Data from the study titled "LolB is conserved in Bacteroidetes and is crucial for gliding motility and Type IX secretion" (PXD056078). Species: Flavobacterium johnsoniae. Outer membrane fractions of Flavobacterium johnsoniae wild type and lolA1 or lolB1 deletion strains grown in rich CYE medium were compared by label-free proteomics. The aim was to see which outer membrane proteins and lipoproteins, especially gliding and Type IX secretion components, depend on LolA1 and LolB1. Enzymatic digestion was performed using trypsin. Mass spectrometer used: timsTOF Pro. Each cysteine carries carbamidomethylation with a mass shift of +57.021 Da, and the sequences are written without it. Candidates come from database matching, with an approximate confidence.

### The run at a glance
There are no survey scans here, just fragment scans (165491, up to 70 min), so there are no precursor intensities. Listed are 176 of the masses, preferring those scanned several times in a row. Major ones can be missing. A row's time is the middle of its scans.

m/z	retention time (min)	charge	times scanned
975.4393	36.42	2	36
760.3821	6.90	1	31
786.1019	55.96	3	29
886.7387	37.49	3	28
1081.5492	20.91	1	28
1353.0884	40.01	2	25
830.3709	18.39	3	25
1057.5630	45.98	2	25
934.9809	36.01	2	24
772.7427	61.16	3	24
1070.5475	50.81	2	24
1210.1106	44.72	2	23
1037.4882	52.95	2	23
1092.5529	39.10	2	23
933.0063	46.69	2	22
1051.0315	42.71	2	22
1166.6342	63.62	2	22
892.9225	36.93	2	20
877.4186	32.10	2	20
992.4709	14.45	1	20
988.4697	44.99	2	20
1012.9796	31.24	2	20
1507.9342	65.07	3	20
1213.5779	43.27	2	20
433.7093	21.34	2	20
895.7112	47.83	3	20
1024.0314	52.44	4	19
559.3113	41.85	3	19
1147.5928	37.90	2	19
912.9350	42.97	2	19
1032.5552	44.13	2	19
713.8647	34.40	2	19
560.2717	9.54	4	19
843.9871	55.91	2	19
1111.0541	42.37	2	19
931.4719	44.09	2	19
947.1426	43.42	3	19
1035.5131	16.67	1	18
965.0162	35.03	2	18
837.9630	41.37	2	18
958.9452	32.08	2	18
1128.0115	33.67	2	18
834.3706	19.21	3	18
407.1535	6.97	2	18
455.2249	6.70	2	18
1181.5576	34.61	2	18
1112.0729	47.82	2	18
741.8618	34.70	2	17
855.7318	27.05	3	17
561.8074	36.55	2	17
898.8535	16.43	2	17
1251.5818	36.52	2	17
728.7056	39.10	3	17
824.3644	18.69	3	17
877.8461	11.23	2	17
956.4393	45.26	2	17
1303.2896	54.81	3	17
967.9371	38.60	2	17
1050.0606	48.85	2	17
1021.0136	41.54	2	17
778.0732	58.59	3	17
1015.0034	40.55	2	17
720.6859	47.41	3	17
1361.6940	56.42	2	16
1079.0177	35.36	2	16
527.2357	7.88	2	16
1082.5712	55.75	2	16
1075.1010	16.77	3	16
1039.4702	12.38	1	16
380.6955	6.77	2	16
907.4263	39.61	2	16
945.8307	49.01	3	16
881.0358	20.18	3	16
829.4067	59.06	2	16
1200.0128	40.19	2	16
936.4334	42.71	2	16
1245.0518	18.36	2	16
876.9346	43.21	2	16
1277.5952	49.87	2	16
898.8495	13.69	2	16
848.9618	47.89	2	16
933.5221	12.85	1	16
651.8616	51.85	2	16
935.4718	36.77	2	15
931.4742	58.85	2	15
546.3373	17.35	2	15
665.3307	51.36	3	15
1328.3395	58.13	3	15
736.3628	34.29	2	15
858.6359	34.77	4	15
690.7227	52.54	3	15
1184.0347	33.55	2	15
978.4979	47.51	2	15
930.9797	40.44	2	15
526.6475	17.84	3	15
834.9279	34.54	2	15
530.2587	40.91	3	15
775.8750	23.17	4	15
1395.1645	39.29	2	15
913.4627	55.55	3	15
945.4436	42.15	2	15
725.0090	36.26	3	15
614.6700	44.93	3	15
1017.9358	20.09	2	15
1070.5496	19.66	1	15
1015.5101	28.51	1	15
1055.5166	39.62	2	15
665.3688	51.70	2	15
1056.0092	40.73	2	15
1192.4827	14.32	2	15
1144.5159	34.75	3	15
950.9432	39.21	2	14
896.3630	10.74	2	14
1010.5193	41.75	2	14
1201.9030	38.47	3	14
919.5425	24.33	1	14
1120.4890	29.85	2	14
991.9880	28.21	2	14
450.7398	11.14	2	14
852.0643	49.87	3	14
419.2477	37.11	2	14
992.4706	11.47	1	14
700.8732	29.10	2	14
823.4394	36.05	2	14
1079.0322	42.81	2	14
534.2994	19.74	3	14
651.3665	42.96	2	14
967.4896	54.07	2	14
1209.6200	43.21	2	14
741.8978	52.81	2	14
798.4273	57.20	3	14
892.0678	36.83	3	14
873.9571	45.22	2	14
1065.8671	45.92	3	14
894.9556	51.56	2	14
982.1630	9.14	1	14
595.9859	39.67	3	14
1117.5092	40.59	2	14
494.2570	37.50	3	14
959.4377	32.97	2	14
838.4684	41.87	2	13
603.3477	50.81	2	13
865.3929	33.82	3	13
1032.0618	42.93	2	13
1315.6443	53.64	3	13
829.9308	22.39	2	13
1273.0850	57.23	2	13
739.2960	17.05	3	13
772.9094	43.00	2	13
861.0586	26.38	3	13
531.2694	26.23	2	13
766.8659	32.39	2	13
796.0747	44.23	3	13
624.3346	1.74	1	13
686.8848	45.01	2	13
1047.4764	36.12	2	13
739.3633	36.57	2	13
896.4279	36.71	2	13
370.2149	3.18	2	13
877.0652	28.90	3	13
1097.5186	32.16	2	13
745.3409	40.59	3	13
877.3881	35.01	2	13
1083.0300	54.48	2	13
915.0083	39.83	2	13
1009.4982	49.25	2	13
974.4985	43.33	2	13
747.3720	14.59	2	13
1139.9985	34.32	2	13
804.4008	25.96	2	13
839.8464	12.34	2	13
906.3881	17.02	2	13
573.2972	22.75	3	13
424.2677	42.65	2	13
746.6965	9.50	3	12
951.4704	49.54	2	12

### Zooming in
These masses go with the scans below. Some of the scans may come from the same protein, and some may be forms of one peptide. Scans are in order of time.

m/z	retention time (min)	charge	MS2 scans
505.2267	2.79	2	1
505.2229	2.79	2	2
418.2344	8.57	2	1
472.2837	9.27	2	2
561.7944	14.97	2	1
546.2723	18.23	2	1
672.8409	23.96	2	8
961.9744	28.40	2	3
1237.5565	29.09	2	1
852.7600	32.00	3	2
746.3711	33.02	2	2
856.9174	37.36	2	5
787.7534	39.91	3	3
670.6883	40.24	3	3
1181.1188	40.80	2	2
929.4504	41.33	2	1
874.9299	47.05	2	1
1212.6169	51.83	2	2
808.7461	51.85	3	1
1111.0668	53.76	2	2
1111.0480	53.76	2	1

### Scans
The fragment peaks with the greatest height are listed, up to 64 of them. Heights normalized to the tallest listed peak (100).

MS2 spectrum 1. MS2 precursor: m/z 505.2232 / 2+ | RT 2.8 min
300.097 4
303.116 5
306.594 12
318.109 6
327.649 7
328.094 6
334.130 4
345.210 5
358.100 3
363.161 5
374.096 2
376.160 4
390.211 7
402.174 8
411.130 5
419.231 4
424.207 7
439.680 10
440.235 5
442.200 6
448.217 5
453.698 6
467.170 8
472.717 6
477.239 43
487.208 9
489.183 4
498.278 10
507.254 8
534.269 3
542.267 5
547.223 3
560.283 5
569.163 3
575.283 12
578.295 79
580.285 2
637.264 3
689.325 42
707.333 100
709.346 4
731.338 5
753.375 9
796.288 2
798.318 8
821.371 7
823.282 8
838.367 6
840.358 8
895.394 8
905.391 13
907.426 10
What it could be:
1. NGMETSTNR, probability 99%
From: TonB-dependent siderophore receptor (Fjoh_2284, A5FHL1)
Ion assignments:
b3 303.116
y3 390.211
y8-NH3 2+ 439.680
y4 477.239
y5-H2O 560.283
y5 578.295
y6-H2O 689.325
y6 707.333
y7 838.367
y8 895.394

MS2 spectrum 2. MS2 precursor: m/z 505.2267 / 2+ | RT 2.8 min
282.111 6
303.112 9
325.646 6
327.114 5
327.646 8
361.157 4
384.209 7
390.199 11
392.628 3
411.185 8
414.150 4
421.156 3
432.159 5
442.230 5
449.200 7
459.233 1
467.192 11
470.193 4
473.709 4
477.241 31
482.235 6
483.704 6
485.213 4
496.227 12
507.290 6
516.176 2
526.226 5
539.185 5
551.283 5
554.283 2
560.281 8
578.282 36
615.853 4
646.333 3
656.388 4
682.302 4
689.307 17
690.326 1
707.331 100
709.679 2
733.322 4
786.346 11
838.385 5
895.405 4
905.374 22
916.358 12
The same precursor as scan 1 and at about the same time. Shared peaks include that scan's b3, y4, y5, y6, y7 and y8.
What it could be:
1. NGMETSTNR, probability 99%
From: TonB-dependent siderophore receptor (Fjoh_2284, A5FHL1)
Ion assignments:
b3 303.112
b4-H2O 414.150
b4 432.159
y4-H2O 459.233
y4 477.241
b5-NH3 516.176
y5-H2O 560.281
y5 578.282
y6 707.331
y7 838.385
y8 895.405

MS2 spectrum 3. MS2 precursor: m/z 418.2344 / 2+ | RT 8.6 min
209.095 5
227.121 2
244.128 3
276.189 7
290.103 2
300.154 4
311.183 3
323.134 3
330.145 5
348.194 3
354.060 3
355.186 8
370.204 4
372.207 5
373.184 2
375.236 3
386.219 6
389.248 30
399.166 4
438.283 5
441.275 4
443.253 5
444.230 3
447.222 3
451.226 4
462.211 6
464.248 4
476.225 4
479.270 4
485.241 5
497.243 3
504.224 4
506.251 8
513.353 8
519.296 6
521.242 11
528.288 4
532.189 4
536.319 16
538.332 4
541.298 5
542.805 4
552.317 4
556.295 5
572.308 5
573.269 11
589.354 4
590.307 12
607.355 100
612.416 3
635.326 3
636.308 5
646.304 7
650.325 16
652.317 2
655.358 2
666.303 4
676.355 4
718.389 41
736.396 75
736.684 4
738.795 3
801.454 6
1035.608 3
What it could be:
1. VEAFNKK, probability 90%
From: TonB-dependent siderophore receptor (Fjoh_2284, A5FHL1)
Ion assignments:
b3 300.154
y3 389.248
b4 447.222
y4-NH3 519.296
y4 536.319
y5 607.355
y6-H2O 718.389
y6 736.396

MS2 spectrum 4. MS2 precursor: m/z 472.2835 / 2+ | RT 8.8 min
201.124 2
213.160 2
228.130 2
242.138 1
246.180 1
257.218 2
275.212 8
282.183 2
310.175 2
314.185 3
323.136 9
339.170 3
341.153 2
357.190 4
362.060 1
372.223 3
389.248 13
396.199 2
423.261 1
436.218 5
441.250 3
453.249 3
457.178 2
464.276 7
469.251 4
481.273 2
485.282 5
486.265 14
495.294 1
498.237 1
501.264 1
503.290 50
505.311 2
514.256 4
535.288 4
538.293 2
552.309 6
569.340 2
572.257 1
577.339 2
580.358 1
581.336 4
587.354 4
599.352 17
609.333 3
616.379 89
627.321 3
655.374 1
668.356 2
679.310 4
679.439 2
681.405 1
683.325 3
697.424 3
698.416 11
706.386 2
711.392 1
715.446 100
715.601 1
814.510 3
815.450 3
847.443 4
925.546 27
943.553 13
What it could be:
1. EVVINNKK, probability 99%
From: TonB-dependent siderophore receptor (Fjoh_2284, A5FHL1)
Ion assignments:
a2 201.124
internal-VI 213.160
y2 275.212
b3-H2O 310.175
internal-NNK 357.190
y3-NH3 372.223
y3 389.248
b4-H2O 423.261
y4-H2O 485.282
y4-NH3 486.265
y4 503.290
b5-NH3 538.293
y5-NH3 599.352
y5 616.379
y6-NH3 698.416
y6 715.446
y7 814.510
precursor 943.553

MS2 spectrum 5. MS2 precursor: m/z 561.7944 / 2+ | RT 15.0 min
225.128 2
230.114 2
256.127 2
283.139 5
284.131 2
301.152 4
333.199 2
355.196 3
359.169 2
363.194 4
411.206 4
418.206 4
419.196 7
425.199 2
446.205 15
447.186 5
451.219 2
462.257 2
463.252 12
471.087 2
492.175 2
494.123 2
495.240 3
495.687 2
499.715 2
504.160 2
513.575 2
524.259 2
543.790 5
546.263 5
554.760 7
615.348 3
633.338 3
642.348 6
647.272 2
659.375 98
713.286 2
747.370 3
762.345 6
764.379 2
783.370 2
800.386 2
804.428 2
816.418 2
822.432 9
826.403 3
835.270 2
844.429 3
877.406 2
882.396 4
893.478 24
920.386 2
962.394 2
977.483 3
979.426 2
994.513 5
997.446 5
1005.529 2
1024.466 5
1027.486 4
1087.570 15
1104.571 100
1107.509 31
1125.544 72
What it could be:
1. QTAYPVTTNK, probability 99%
From: TonB-dependent siderophore receptor (Fjoh_2284, A5FHL1)
Ion assignments:
b2 230.114
b3-H2O 283.139
b3 301.152
b4-H2O 446.205
b4-NH3 447.186
y4 463.252
y6-NH3 642.348
y6 659.375
y7-H2O 804.428
y7 822.432
b8-H2O 844.429
y8 893.478
y9-NH3 977.483
y9 994.513

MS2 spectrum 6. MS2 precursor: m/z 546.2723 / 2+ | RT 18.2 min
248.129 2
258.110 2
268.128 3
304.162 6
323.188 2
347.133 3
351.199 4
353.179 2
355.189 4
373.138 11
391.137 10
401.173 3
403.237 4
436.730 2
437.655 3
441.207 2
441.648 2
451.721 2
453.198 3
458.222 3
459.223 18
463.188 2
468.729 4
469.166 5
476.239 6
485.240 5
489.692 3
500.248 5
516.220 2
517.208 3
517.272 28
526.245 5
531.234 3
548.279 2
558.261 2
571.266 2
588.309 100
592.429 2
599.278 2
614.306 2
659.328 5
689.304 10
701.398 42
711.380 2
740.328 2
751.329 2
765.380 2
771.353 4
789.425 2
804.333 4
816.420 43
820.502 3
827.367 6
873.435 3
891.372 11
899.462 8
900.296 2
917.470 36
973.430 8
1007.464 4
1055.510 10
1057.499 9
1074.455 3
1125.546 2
What it could be:
1. SSTDLANVER, probability 99%
From: TonB-dependent siderophore receptor (Fjoh_2284, A5FHL1)
Ion assignments:
a3 248.129
b3-H2O 258.110
y2 304.162
y6 2+ 351.199
b4-H2O 373.138
y3 403.237
y4-NH3 500.248
y4 517.272
y5 588.309
b7 689.304
y6 701.398
b8-NH3 771.353
y7 816.420
y8-H2O 899.462
y8 917.470

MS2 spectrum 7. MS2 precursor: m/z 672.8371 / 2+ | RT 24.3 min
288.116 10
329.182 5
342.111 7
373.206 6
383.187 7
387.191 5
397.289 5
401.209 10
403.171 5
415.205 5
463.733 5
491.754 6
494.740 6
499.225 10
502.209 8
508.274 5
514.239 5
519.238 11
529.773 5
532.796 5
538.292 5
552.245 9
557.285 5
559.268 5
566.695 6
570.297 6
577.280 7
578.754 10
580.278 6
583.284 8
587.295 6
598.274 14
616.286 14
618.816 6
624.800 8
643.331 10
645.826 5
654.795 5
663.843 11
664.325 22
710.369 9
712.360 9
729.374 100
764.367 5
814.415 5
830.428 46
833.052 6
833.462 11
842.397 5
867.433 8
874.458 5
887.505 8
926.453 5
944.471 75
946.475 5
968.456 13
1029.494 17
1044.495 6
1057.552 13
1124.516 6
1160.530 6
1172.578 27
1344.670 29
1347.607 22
What it could be:
1. TADINTPLNEEK, probability 99%
From: TonB-dependent siderophore receptor (Fjoh_2284, A5FHL1)
Ion assignments:
b3 288.116
internal-INT 329.182
a4 373.206
b4-H2O 383.187
y3-H2O 387.191
b4 401.209
y8-H2O 2+ 463.733
y4-NH3 502.209
y4 519.238
b6-H2O 598.274
b6 616.286
precursor-H2O 2+ 663.843
precursor-NH3 2+ 664.325
y6-NH3 712.360
y6 729.374
y7 830.428
y8-H2O 926.453
y8 944.471
y9 1057.552
y10 1172.578
precursor 1344.670

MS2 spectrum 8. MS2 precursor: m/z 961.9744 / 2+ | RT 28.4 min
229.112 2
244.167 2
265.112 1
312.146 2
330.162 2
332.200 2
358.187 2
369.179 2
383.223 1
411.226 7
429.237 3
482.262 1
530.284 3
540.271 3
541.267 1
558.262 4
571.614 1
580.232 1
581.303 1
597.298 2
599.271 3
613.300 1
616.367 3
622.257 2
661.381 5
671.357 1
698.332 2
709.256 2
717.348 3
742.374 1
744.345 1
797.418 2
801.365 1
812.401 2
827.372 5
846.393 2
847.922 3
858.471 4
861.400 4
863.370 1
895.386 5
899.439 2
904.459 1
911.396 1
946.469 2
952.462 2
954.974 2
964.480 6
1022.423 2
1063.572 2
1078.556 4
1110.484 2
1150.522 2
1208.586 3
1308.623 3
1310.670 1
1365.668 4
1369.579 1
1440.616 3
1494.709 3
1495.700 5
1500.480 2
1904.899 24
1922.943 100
What it could be:
1. LDTVEGTEGYNQTALSPK, probability 99%
From: TonB-dependent siderophore receptor (Fjoh_2284, A5FHL1)
Ion assignments:
y2 244.167
b3 330.162
b4-H2O 411.226
b4 429.237
b5-H2O 540.271
b6-H2O 597.298
y6 616.367
b7-H2O 698.332
b8-H2O 827.372
y16 2+ 847.922
y8 858.471
y10 1078.556
y13 1365.668
y14 1494.709
y14 M+1 1495.700
precursor 1922.943

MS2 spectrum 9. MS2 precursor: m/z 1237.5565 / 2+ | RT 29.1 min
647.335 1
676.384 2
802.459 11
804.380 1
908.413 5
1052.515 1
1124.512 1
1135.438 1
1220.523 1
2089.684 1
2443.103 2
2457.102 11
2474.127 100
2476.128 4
What it could be:
1. IDNAVQYDNNGFAYQNGEQVSK, probability 60%
From: TonB-dependent siderophore receptor (Fjoh_2284, A5FHL1), if the peptide is right
Ion assignments:
y6 647.335
b7 804.380
y16-H2O 2+ 908.413
y9 1052.515
precursor 2474.127

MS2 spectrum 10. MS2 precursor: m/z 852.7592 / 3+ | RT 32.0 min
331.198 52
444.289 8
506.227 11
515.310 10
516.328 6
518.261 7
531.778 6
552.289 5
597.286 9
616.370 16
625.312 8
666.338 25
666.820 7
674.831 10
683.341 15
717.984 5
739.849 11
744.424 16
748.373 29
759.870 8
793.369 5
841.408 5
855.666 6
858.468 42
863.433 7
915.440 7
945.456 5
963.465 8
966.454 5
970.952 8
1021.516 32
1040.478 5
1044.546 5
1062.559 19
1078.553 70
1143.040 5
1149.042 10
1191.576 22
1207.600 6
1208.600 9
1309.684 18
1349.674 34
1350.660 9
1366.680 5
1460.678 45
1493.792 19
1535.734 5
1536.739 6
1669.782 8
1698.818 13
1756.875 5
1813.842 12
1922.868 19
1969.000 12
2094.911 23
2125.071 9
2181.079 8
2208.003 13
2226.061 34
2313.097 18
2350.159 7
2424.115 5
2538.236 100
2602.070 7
Against scan 8, this peptide measures about 633.32 Da heavier. Recurring here: that scan's y6, y8 and y10. Moved by the same mass: scan 8's b3 to 963.465 (b8 here), b4 to 1062.559 (b9 here).
What it could be:
1. LDNYKLDTVEGTEGYNQTALSPK, probability 99%
From: TonB-dependent siderophore receptor (Fjoh_2284, A5FHL1)
Ion assignments:
y3 331.198
y4 444.289
b4 506.227
y5 515.310
b9 2+ 531.778
y6 616.370
b12-H2O 2+ 666.338
b12-NH3 2+ 666.820
y13-NH3 2+ 674.831
y13 2+ 683.341
b13 2+ 739.849
y7 744.424
y8 858.468
b8-H2O 945.456
b8 963.465
b17 2+ 970.952
y9 1021.516
b9-H2O 1044.546
b9 1062.559
y10 1078.553
b10 1191.576
y11 1207.600
y11 M+1 1208.600
b12 1349.674
b13-H2O 1460.678
b14 1535.734
b14 M+1 1536.739
b15 1698.818
b17-H2O 1922.868
b20-H2O 2208.003
b20 2226.061
b21 2313.097

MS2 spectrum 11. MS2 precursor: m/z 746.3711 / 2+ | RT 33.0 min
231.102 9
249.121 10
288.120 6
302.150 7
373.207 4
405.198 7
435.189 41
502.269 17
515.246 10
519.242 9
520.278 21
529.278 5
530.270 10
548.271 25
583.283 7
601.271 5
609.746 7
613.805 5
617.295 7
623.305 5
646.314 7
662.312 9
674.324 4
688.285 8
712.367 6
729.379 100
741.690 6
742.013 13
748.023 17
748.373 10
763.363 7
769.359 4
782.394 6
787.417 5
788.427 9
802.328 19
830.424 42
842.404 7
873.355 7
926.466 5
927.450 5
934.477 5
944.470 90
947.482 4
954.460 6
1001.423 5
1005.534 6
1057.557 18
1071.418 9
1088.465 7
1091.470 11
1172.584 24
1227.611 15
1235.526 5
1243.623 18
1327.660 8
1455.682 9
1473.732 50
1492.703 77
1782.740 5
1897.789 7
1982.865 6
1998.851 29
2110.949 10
Relative to scan 7, the neutral mass is about 147.07 Da heavier. Recurring here: scan 7's y4, y6, y7, y8, y9 and y10. Moved by the same mass: scan 7's b3 to 435.189 (b4 here), b4 to 548.271 (b5 here), b6 to 763.363 (b7 here).
What it could be:
1. FTADINTPLNEEK, probability 99%
From: TonB-dependent siderophore receptor (Fjoh_2284, A5FHL1)
Ion assignments:
b2 249.121
internal-TAD 288.120
b3-H2O 302.150
y3 405.198
b4 435.189
y4 519.242
y9-H2O 2+ 520.278
y9 2+ 529.278
b5-H2O 530.270
b5 548.271
y11-NH3 2+ 613.805
b6 662.312
y6 729.379
b7 763.363
y7 830.424
b8-H2O 842.404
y8-H2O 926.466
y8-NH3 927.450
y8 944.470
y9 1057.557
y10 1172.584
y11 1243.623
y12-NH3 1327.660
Another precursor seems to contribute: KLTDSEIFAFSQANSEHCR, charge 3, m/z 747.35; its peaks: y5 688.285, b7 787.417, y6 802.328, y8 1001.423, y10 1235.526, y17 1998.851

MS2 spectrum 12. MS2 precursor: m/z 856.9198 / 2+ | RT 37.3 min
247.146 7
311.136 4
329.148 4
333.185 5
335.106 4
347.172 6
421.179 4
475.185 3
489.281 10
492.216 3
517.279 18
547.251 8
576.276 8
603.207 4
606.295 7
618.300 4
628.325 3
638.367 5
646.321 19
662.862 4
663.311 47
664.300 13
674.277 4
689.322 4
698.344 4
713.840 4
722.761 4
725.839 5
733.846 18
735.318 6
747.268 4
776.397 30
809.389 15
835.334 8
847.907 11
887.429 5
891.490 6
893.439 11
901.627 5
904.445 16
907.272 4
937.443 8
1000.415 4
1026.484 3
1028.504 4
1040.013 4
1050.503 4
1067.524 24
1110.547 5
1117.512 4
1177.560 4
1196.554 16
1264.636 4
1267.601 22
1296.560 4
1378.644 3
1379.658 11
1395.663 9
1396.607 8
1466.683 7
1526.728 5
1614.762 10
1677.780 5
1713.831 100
What it could be:
1. VFAQAEYQISENWK, probability 99%
From: TonB-dependent siderophore receptor (Fjoh_2284, A5FHL1)
Ion assignments:
b2 247.146
internal-QAE-H2O 311.136
internal-QAE 329.148
internal-FAQ 347.172
a5 489.281
b5 517.279
y4 576.276
b6 646.321
y5 663.311
y11-H2O 2+ 689.322
y11 2+ 698.344
y12 2+ 733.846
y6 776.397
b7 809.389
precursor-H2O 2+ 847.907
y7-NH3 887.429
y7 904.445
b8 937.443
y8-NH3 1050.503
y8 1067.524
y9 1196.554
y10 1267.601
y11-NH3 1378.644
y11 1395.663
y12 1466.683

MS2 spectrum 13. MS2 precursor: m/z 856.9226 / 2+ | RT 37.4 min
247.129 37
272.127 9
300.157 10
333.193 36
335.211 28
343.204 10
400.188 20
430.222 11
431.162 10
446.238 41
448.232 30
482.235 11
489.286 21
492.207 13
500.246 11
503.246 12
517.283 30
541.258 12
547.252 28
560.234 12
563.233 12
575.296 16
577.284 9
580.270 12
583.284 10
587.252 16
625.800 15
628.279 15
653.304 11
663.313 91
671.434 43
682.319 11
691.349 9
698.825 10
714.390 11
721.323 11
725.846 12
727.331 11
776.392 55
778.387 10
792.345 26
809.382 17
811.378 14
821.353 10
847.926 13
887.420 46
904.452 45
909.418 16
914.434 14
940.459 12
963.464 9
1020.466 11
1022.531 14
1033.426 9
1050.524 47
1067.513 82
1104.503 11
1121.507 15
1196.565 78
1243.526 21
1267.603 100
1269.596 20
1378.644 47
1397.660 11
The same precursor as scan 12 and at about the same time. Shared peaks include that scan's b5, b7, y5, y6, y7, y8, y9 and y10.
What it could be:
1. VFAQAEYQISENWK, probability 99%
From: TonB-dependent siderophore receptor (Fjoh_2284, A5FHL1)
Ion assignments:
y2 333.193
b4 446.238
internal-QAEY 492.207
b5-NH3 500.246
b5 517.283
y10-NH3 2+ 625.800
y5 663.313
y6 776.392
b7-NH3 792.345
b7 809.382
precursor-H2O 2+ 847.926
y7-NH3 887.420
y7 904.452
a9 1022.531
b9 1050.524
y8 1067.513
y9 1196.565
y10 1267.603
y11-NH3 1378.644

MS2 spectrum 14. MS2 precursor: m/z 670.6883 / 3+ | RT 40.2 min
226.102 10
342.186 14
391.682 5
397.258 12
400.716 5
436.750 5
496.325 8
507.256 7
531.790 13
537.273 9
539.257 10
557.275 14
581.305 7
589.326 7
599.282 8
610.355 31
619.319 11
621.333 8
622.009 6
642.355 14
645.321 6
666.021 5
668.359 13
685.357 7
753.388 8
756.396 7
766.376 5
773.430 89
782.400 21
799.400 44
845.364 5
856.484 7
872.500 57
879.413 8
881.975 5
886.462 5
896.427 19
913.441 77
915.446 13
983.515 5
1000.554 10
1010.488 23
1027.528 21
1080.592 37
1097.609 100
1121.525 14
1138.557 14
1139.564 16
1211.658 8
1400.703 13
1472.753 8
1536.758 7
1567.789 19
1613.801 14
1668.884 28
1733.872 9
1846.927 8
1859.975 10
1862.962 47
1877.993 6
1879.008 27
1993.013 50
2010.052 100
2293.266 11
What it could be:
1. MPLTNLENPQVYNVIHK, probability 99%
From: TonB-dependent siderophore receptor (Fjoh_2284, A5FHL1)
Ion assignments:
b3 342.186
y3 397.258
y7 2+ 436.750
y4 496.325
b5-H2O 539.257
b5 557.275
y5 610.355
internal-PLTNLE 668.359
y6-NH3 756.396
y6 773.430
b7 799.400
y7 872.500
b8-NH3 896.427
b8 913.441
y8-NH3 983.515
y8 1000.554
b9 1010.488
y9-NH3 1080.592
y9 1097.609
b10-NH3 1121.525
b10 1138.557
b10 M+1 1139.564
y10 1211.658
b12 1400.703
b14 1613.801
y14 1668.884
b16-NH3 1846.927
y16 1879.008
precursor 2010.052

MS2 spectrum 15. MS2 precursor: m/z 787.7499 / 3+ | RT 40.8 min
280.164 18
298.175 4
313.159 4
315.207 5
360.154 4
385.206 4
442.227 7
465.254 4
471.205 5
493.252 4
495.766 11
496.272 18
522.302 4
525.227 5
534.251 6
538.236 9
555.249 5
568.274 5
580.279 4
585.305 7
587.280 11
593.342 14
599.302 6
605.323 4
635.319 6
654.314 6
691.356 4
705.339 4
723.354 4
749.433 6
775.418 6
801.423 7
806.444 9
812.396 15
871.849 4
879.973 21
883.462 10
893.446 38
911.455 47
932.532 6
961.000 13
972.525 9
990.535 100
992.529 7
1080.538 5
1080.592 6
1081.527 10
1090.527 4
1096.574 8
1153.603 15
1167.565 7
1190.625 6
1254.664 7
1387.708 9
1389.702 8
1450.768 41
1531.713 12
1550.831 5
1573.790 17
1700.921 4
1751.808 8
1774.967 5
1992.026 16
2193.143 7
What it could be:
1. SAVQNSPGAVPVTYPSGGVAVTFR, probability 90%
From: TonB-dependent siderophore receptor (Fjoh_2284, A5FHL1)
Ion assignments:
internal-PVT-H2O 280.164
internal-PVT 298.175
y10 2+ 495.766
y4 522.302
b6 587.280
y5 593.342
b8-H2O 723.354
y7 749.433
y15 2+ 775.418
y8 806.444
b9 812.396
a10 883.462
b10-H2O 893.446
b10 911.455
y10-H2O 972.525
y10 990.535
y11 1153.603
b13-H2O 1190.625
y12 1254.664
y14 1450.768
y18 1774.967
Another precursor seems to contribute: AVEAAYGVTIVSVNTMNVRPDR, charge 3, m/z 788.08; its peaks: b5 442.227, y12 1387.708, y15 1700.921, y18 1992.026

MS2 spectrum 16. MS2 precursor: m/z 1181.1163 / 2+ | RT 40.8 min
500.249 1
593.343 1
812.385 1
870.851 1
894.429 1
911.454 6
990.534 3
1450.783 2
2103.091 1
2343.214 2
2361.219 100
The same neutral mass as scan 15, at another charge and at about the same time. The peaks in common include that scan's b9, b10, y5, y10 and y14.
What it could be:
1. SAVQNSPGAVPVTYPSGGVAVTFR, probability 60%
From: TonB-dependent siderophore receptor (Fjoh_2284, A5FHL1), if the peptide is right
Ion assignments:
b5 500.249
y5 593.343
b9 812.385
b10-NH3 894.429
b10 911.454
y10 990.534
y14 1450.783
precursor 2361.219

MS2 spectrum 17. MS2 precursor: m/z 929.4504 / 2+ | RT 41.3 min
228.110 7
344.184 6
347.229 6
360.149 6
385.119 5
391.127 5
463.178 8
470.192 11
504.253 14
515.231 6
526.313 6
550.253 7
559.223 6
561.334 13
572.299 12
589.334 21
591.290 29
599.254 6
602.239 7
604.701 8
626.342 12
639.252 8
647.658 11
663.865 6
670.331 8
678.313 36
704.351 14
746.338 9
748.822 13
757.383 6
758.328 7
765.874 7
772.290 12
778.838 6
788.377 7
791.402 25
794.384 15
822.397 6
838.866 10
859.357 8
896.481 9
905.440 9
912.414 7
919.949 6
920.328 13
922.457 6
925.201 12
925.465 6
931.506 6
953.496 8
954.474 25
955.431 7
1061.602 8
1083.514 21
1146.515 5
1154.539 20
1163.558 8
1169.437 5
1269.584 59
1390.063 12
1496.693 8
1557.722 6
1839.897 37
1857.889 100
What it could be:
1. LTFNIDAEYISSNNTR, probability 99%
From: TonB-dependent siderophore receptor (Fjoh_2284, A5FHL1)
Ion assignments:
y4 504.253
b5-NH3 572.299
b5 589.334
y5 591.290
y6 678.313
b6 704.351
b7-H2O 757.383
y7 791.402
y14 2+ 822.397
y8 954.474
y9 1083.514
y10 1154.539
b10-NH3 1163.558
y11 1269.584
y13 1496.693
precursor 1857.889

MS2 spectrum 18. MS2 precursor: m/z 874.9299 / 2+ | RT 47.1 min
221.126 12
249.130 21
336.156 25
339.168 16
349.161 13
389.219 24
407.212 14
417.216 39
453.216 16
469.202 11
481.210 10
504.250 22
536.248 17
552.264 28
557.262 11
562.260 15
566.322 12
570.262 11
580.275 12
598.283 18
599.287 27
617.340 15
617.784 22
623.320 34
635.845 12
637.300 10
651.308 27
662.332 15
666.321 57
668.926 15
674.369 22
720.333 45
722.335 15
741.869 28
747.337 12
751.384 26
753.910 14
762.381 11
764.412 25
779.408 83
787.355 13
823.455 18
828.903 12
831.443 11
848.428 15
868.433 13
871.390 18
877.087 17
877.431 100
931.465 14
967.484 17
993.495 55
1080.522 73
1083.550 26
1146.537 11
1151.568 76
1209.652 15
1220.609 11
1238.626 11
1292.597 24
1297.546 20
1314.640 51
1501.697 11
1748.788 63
What it could be:
1. TFSVYASDVINFTER, probability 99%
From: TonB-dependent siderophore receptor (Fjoh_2284, A5FHL1)
Ion assignments:
a2 221.126
b3 336.156
b4-H2O 417.216
b5-H2O 580.275
b5 598.283
b6-H2O 651.308
y5 666.321
y13-H2O 2+ 741.869
y6-NH3 762.381
y6 779.408
b8 871.390
y8 993.495
y9 1080.522
b10 1083.550
y10 1151.568
y11 1314.640

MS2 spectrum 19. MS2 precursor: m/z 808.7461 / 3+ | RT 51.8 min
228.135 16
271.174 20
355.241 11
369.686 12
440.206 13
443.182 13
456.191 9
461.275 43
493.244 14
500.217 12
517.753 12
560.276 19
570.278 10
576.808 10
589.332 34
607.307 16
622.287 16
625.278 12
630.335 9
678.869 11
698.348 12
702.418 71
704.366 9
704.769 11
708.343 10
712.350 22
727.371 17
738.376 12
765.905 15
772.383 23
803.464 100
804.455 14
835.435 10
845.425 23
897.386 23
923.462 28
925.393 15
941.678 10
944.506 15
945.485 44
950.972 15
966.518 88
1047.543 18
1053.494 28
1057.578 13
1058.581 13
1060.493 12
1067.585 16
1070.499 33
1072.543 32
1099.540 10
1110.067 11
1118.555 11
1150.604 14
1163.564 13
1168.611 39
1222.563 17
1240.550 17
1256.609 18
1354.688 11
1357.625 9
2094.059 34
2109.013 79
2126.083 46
What it could be:
1. AVGAPENVANFWTTYTLQNTVK, probability 99%
From: TonB-dependent siderophore receptor (Fjoh_2284, A5FHL1)
Ion assignments:
b3 228.135
y4 461.275
y5 589.332
b7-NH3 622.287
y6 702.418
b8 738.376
y7 803.464
b10 923.462
y8 966.518
b11-NH3 1053.494
y9 1067.585
y20-H2O 2+ 1118.555
y10-H2O 1150.604
y10 1168.611
b12 1256.609
y11 1354.688
y18-NH3 2109.013
y18 2126.083

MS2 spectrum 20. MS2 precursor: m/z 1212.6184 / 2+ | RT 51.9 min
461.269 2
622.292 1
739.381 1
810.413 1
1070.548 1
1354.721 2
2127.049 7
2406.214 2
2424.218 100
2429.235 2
What it could be:
1. AVGAPENVANFWTTYTLQNTVK, probability 60%
From: TonB-dependent siderophore receptor (Fjoh_2284, A5FHL1), if the peptide is right
Ion assignments:
y4 461.269
b7-NH3 622.292
y11 1354.721
precursor 2424.218

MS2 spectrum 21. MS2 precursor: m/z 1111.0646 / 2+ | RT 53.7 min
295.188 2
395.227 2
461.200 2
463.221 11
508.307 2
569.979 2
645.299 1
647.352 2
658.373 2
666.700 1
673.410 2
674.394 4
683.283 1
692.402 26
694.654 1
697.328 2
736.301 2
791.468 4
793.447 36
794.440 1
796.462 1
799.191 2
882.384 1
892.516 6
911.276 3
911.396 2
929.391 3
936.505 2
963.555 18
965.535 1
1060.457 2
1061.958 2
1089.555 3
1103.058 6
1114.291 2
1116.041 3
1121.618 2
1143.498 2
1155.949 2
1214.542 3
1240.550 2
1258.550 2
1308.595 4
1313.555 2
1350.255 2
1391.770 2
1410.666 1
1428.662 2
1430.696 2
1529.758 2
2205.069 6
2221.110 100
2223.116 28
What it could be:
1. SFLDYGFNNTVAVTPSLTFK, probability 90%
From: TonB-dependent siderophore receptor (Fjoh_2284, A5FHL1)
Ion assignments:
y3 395.227
b4 463.221
y4 508.307
y6-H2O 674.394
y6 692.402
y7 793.447
y8 892.516
y9 963.555
b11-H2O 1240.550
b11 1258.550
y13 1391.770
b13-H2O 1410.666
b13 1428.662
precursor 2221.110

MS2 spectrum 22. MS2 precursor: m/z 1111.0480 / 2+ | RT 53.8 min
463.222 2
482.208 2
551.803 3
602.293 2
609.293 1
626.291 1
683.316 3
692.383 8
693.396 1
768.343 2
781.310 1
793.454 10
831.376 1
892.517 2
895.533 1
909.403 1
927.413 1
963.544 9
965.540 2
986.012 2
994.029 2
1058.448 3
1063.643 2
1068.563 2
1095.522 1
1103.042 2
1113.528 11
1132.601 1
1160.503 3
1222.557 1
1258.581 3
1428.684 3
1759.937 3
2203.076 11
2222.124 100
Same precursor as scan 21 and at about the same time. Shared peaks include that scan's b4, b13, y7, y8 and y9.
What it could be:
1. SFLDYGFNNTVAVTPSLTFK, probability 90%
From: TonB-dependent siderophore receptor (Fjoh_2284, A5FHL1)
Ion assignments:
b4 463.222
b5 626.291
b6 683.316
y7 793.454
y8 892.517
y9 963.544
y18 2+ 994.029
b9 1058.448
b11 1258.581
b13 1428.684

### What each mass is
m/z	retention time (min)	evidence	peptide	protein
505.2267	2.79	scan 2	NGMETSTNR	TonB-dependent siderophore receptor (A5FHL1)
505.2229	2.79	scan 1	NGMETSTNR	TonB-dependent siderophore receptor (A5FHL1)
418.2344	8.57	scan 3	VEAFNKK	TonB-dependent siderophore receptor (A5FHL1)
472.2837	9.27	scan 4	EVVINNKK	TonB-dependent siderophore receptor (A5FHL1)
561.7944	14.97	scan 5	QTAYPVTTNK	TonB-dependent siderophore receptor (A5FHL1)
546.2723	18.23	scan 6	SSTDLANVER	TonB-dependent siderophore receptor (A5FHL1)
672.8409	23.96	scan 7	TADINTPLNEEK	TonB-dependent siderophore receptor (A5FHL1)
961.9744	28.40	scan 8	LDTVEGTEGYNQTALSPK	TonB-dependent siderophore receptor (A5FHL1)
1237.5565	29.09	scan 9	IDNAVQYDNNGFAYQNGEQVSK (uncertain)	TonB-dependent siderophore receptor (A5FHL1), if the peptide is right
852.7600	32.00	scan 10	LDNYKLDTVEGTEGYNQTALSPK	TonB-dependent siderophore receptor (A5FHL1)
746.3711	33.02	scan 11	FTADINTPLNEEK	TonB-dependent siderophore receptor (A5FHL1)
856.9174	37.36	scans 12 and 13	VFAQAEYQISENWK	TonB-dependent siderophore receptor (A5FHL1)
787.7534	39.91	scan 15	SAVQNSPGAVPVTYPSGGVAVTFR	TonB-dependent siderophore receptor (A5FHL1)
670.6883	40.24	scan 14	MPLTNLENPQVYNVIHK	TonB-dependent siderophore receptor (A5FHL1)
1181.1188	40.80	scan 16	SAVQNSPGAVPVTYPSGGVAVTFR (uncertain)	TonB-dependent siderophore receptor (A5FHL1), if the peptide is right
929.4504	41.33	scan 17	LTFNIDAEYISSNNTR	TonB-dependent siderophore receptor (A5FHL1)
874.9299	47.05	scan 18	TFSVYASDVINFTER	TonB-dependent siderophore receptor (A5FHL1)
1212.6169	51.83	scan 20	AVGAPENVANFWTTYTLQNTVK (uncertain)	TonB-dependent siderophore receptor (A5FHL1), if the peptide is right
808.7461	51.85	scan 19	AVGAPENVANFWTTYTLQNTVK	TonB-dependent siderophore receptor (A5FHL1)
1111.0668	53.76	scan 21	SFLDYGFNNTVAVTPSLTFK	TonB-dependent siderophore receptor (A5FHL1)
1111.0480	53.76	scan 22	SFLDYGFNNTVAVTPSLTFK	TonB-dependent siderophore receptor (A5FHL1)

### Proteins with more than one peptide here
- Scans 1, 2, 3, 4, 5, 6, 7, 8, 10, 11, 12, 13, 14, 15, 17, 18, 19, 21 and 22: 16 peptides of TonB-dependent siderophore receptor (Fjoh_2284, A5FHL1). These scans cover residues 115-122, 135-151, 164-187, 197-215, 265-277, 292-311, 316-331, 371-384, 490-514, 523-545, 597-603 and 670-691 of its 767 residues. Scans 9, 16 and 20 may belong here too.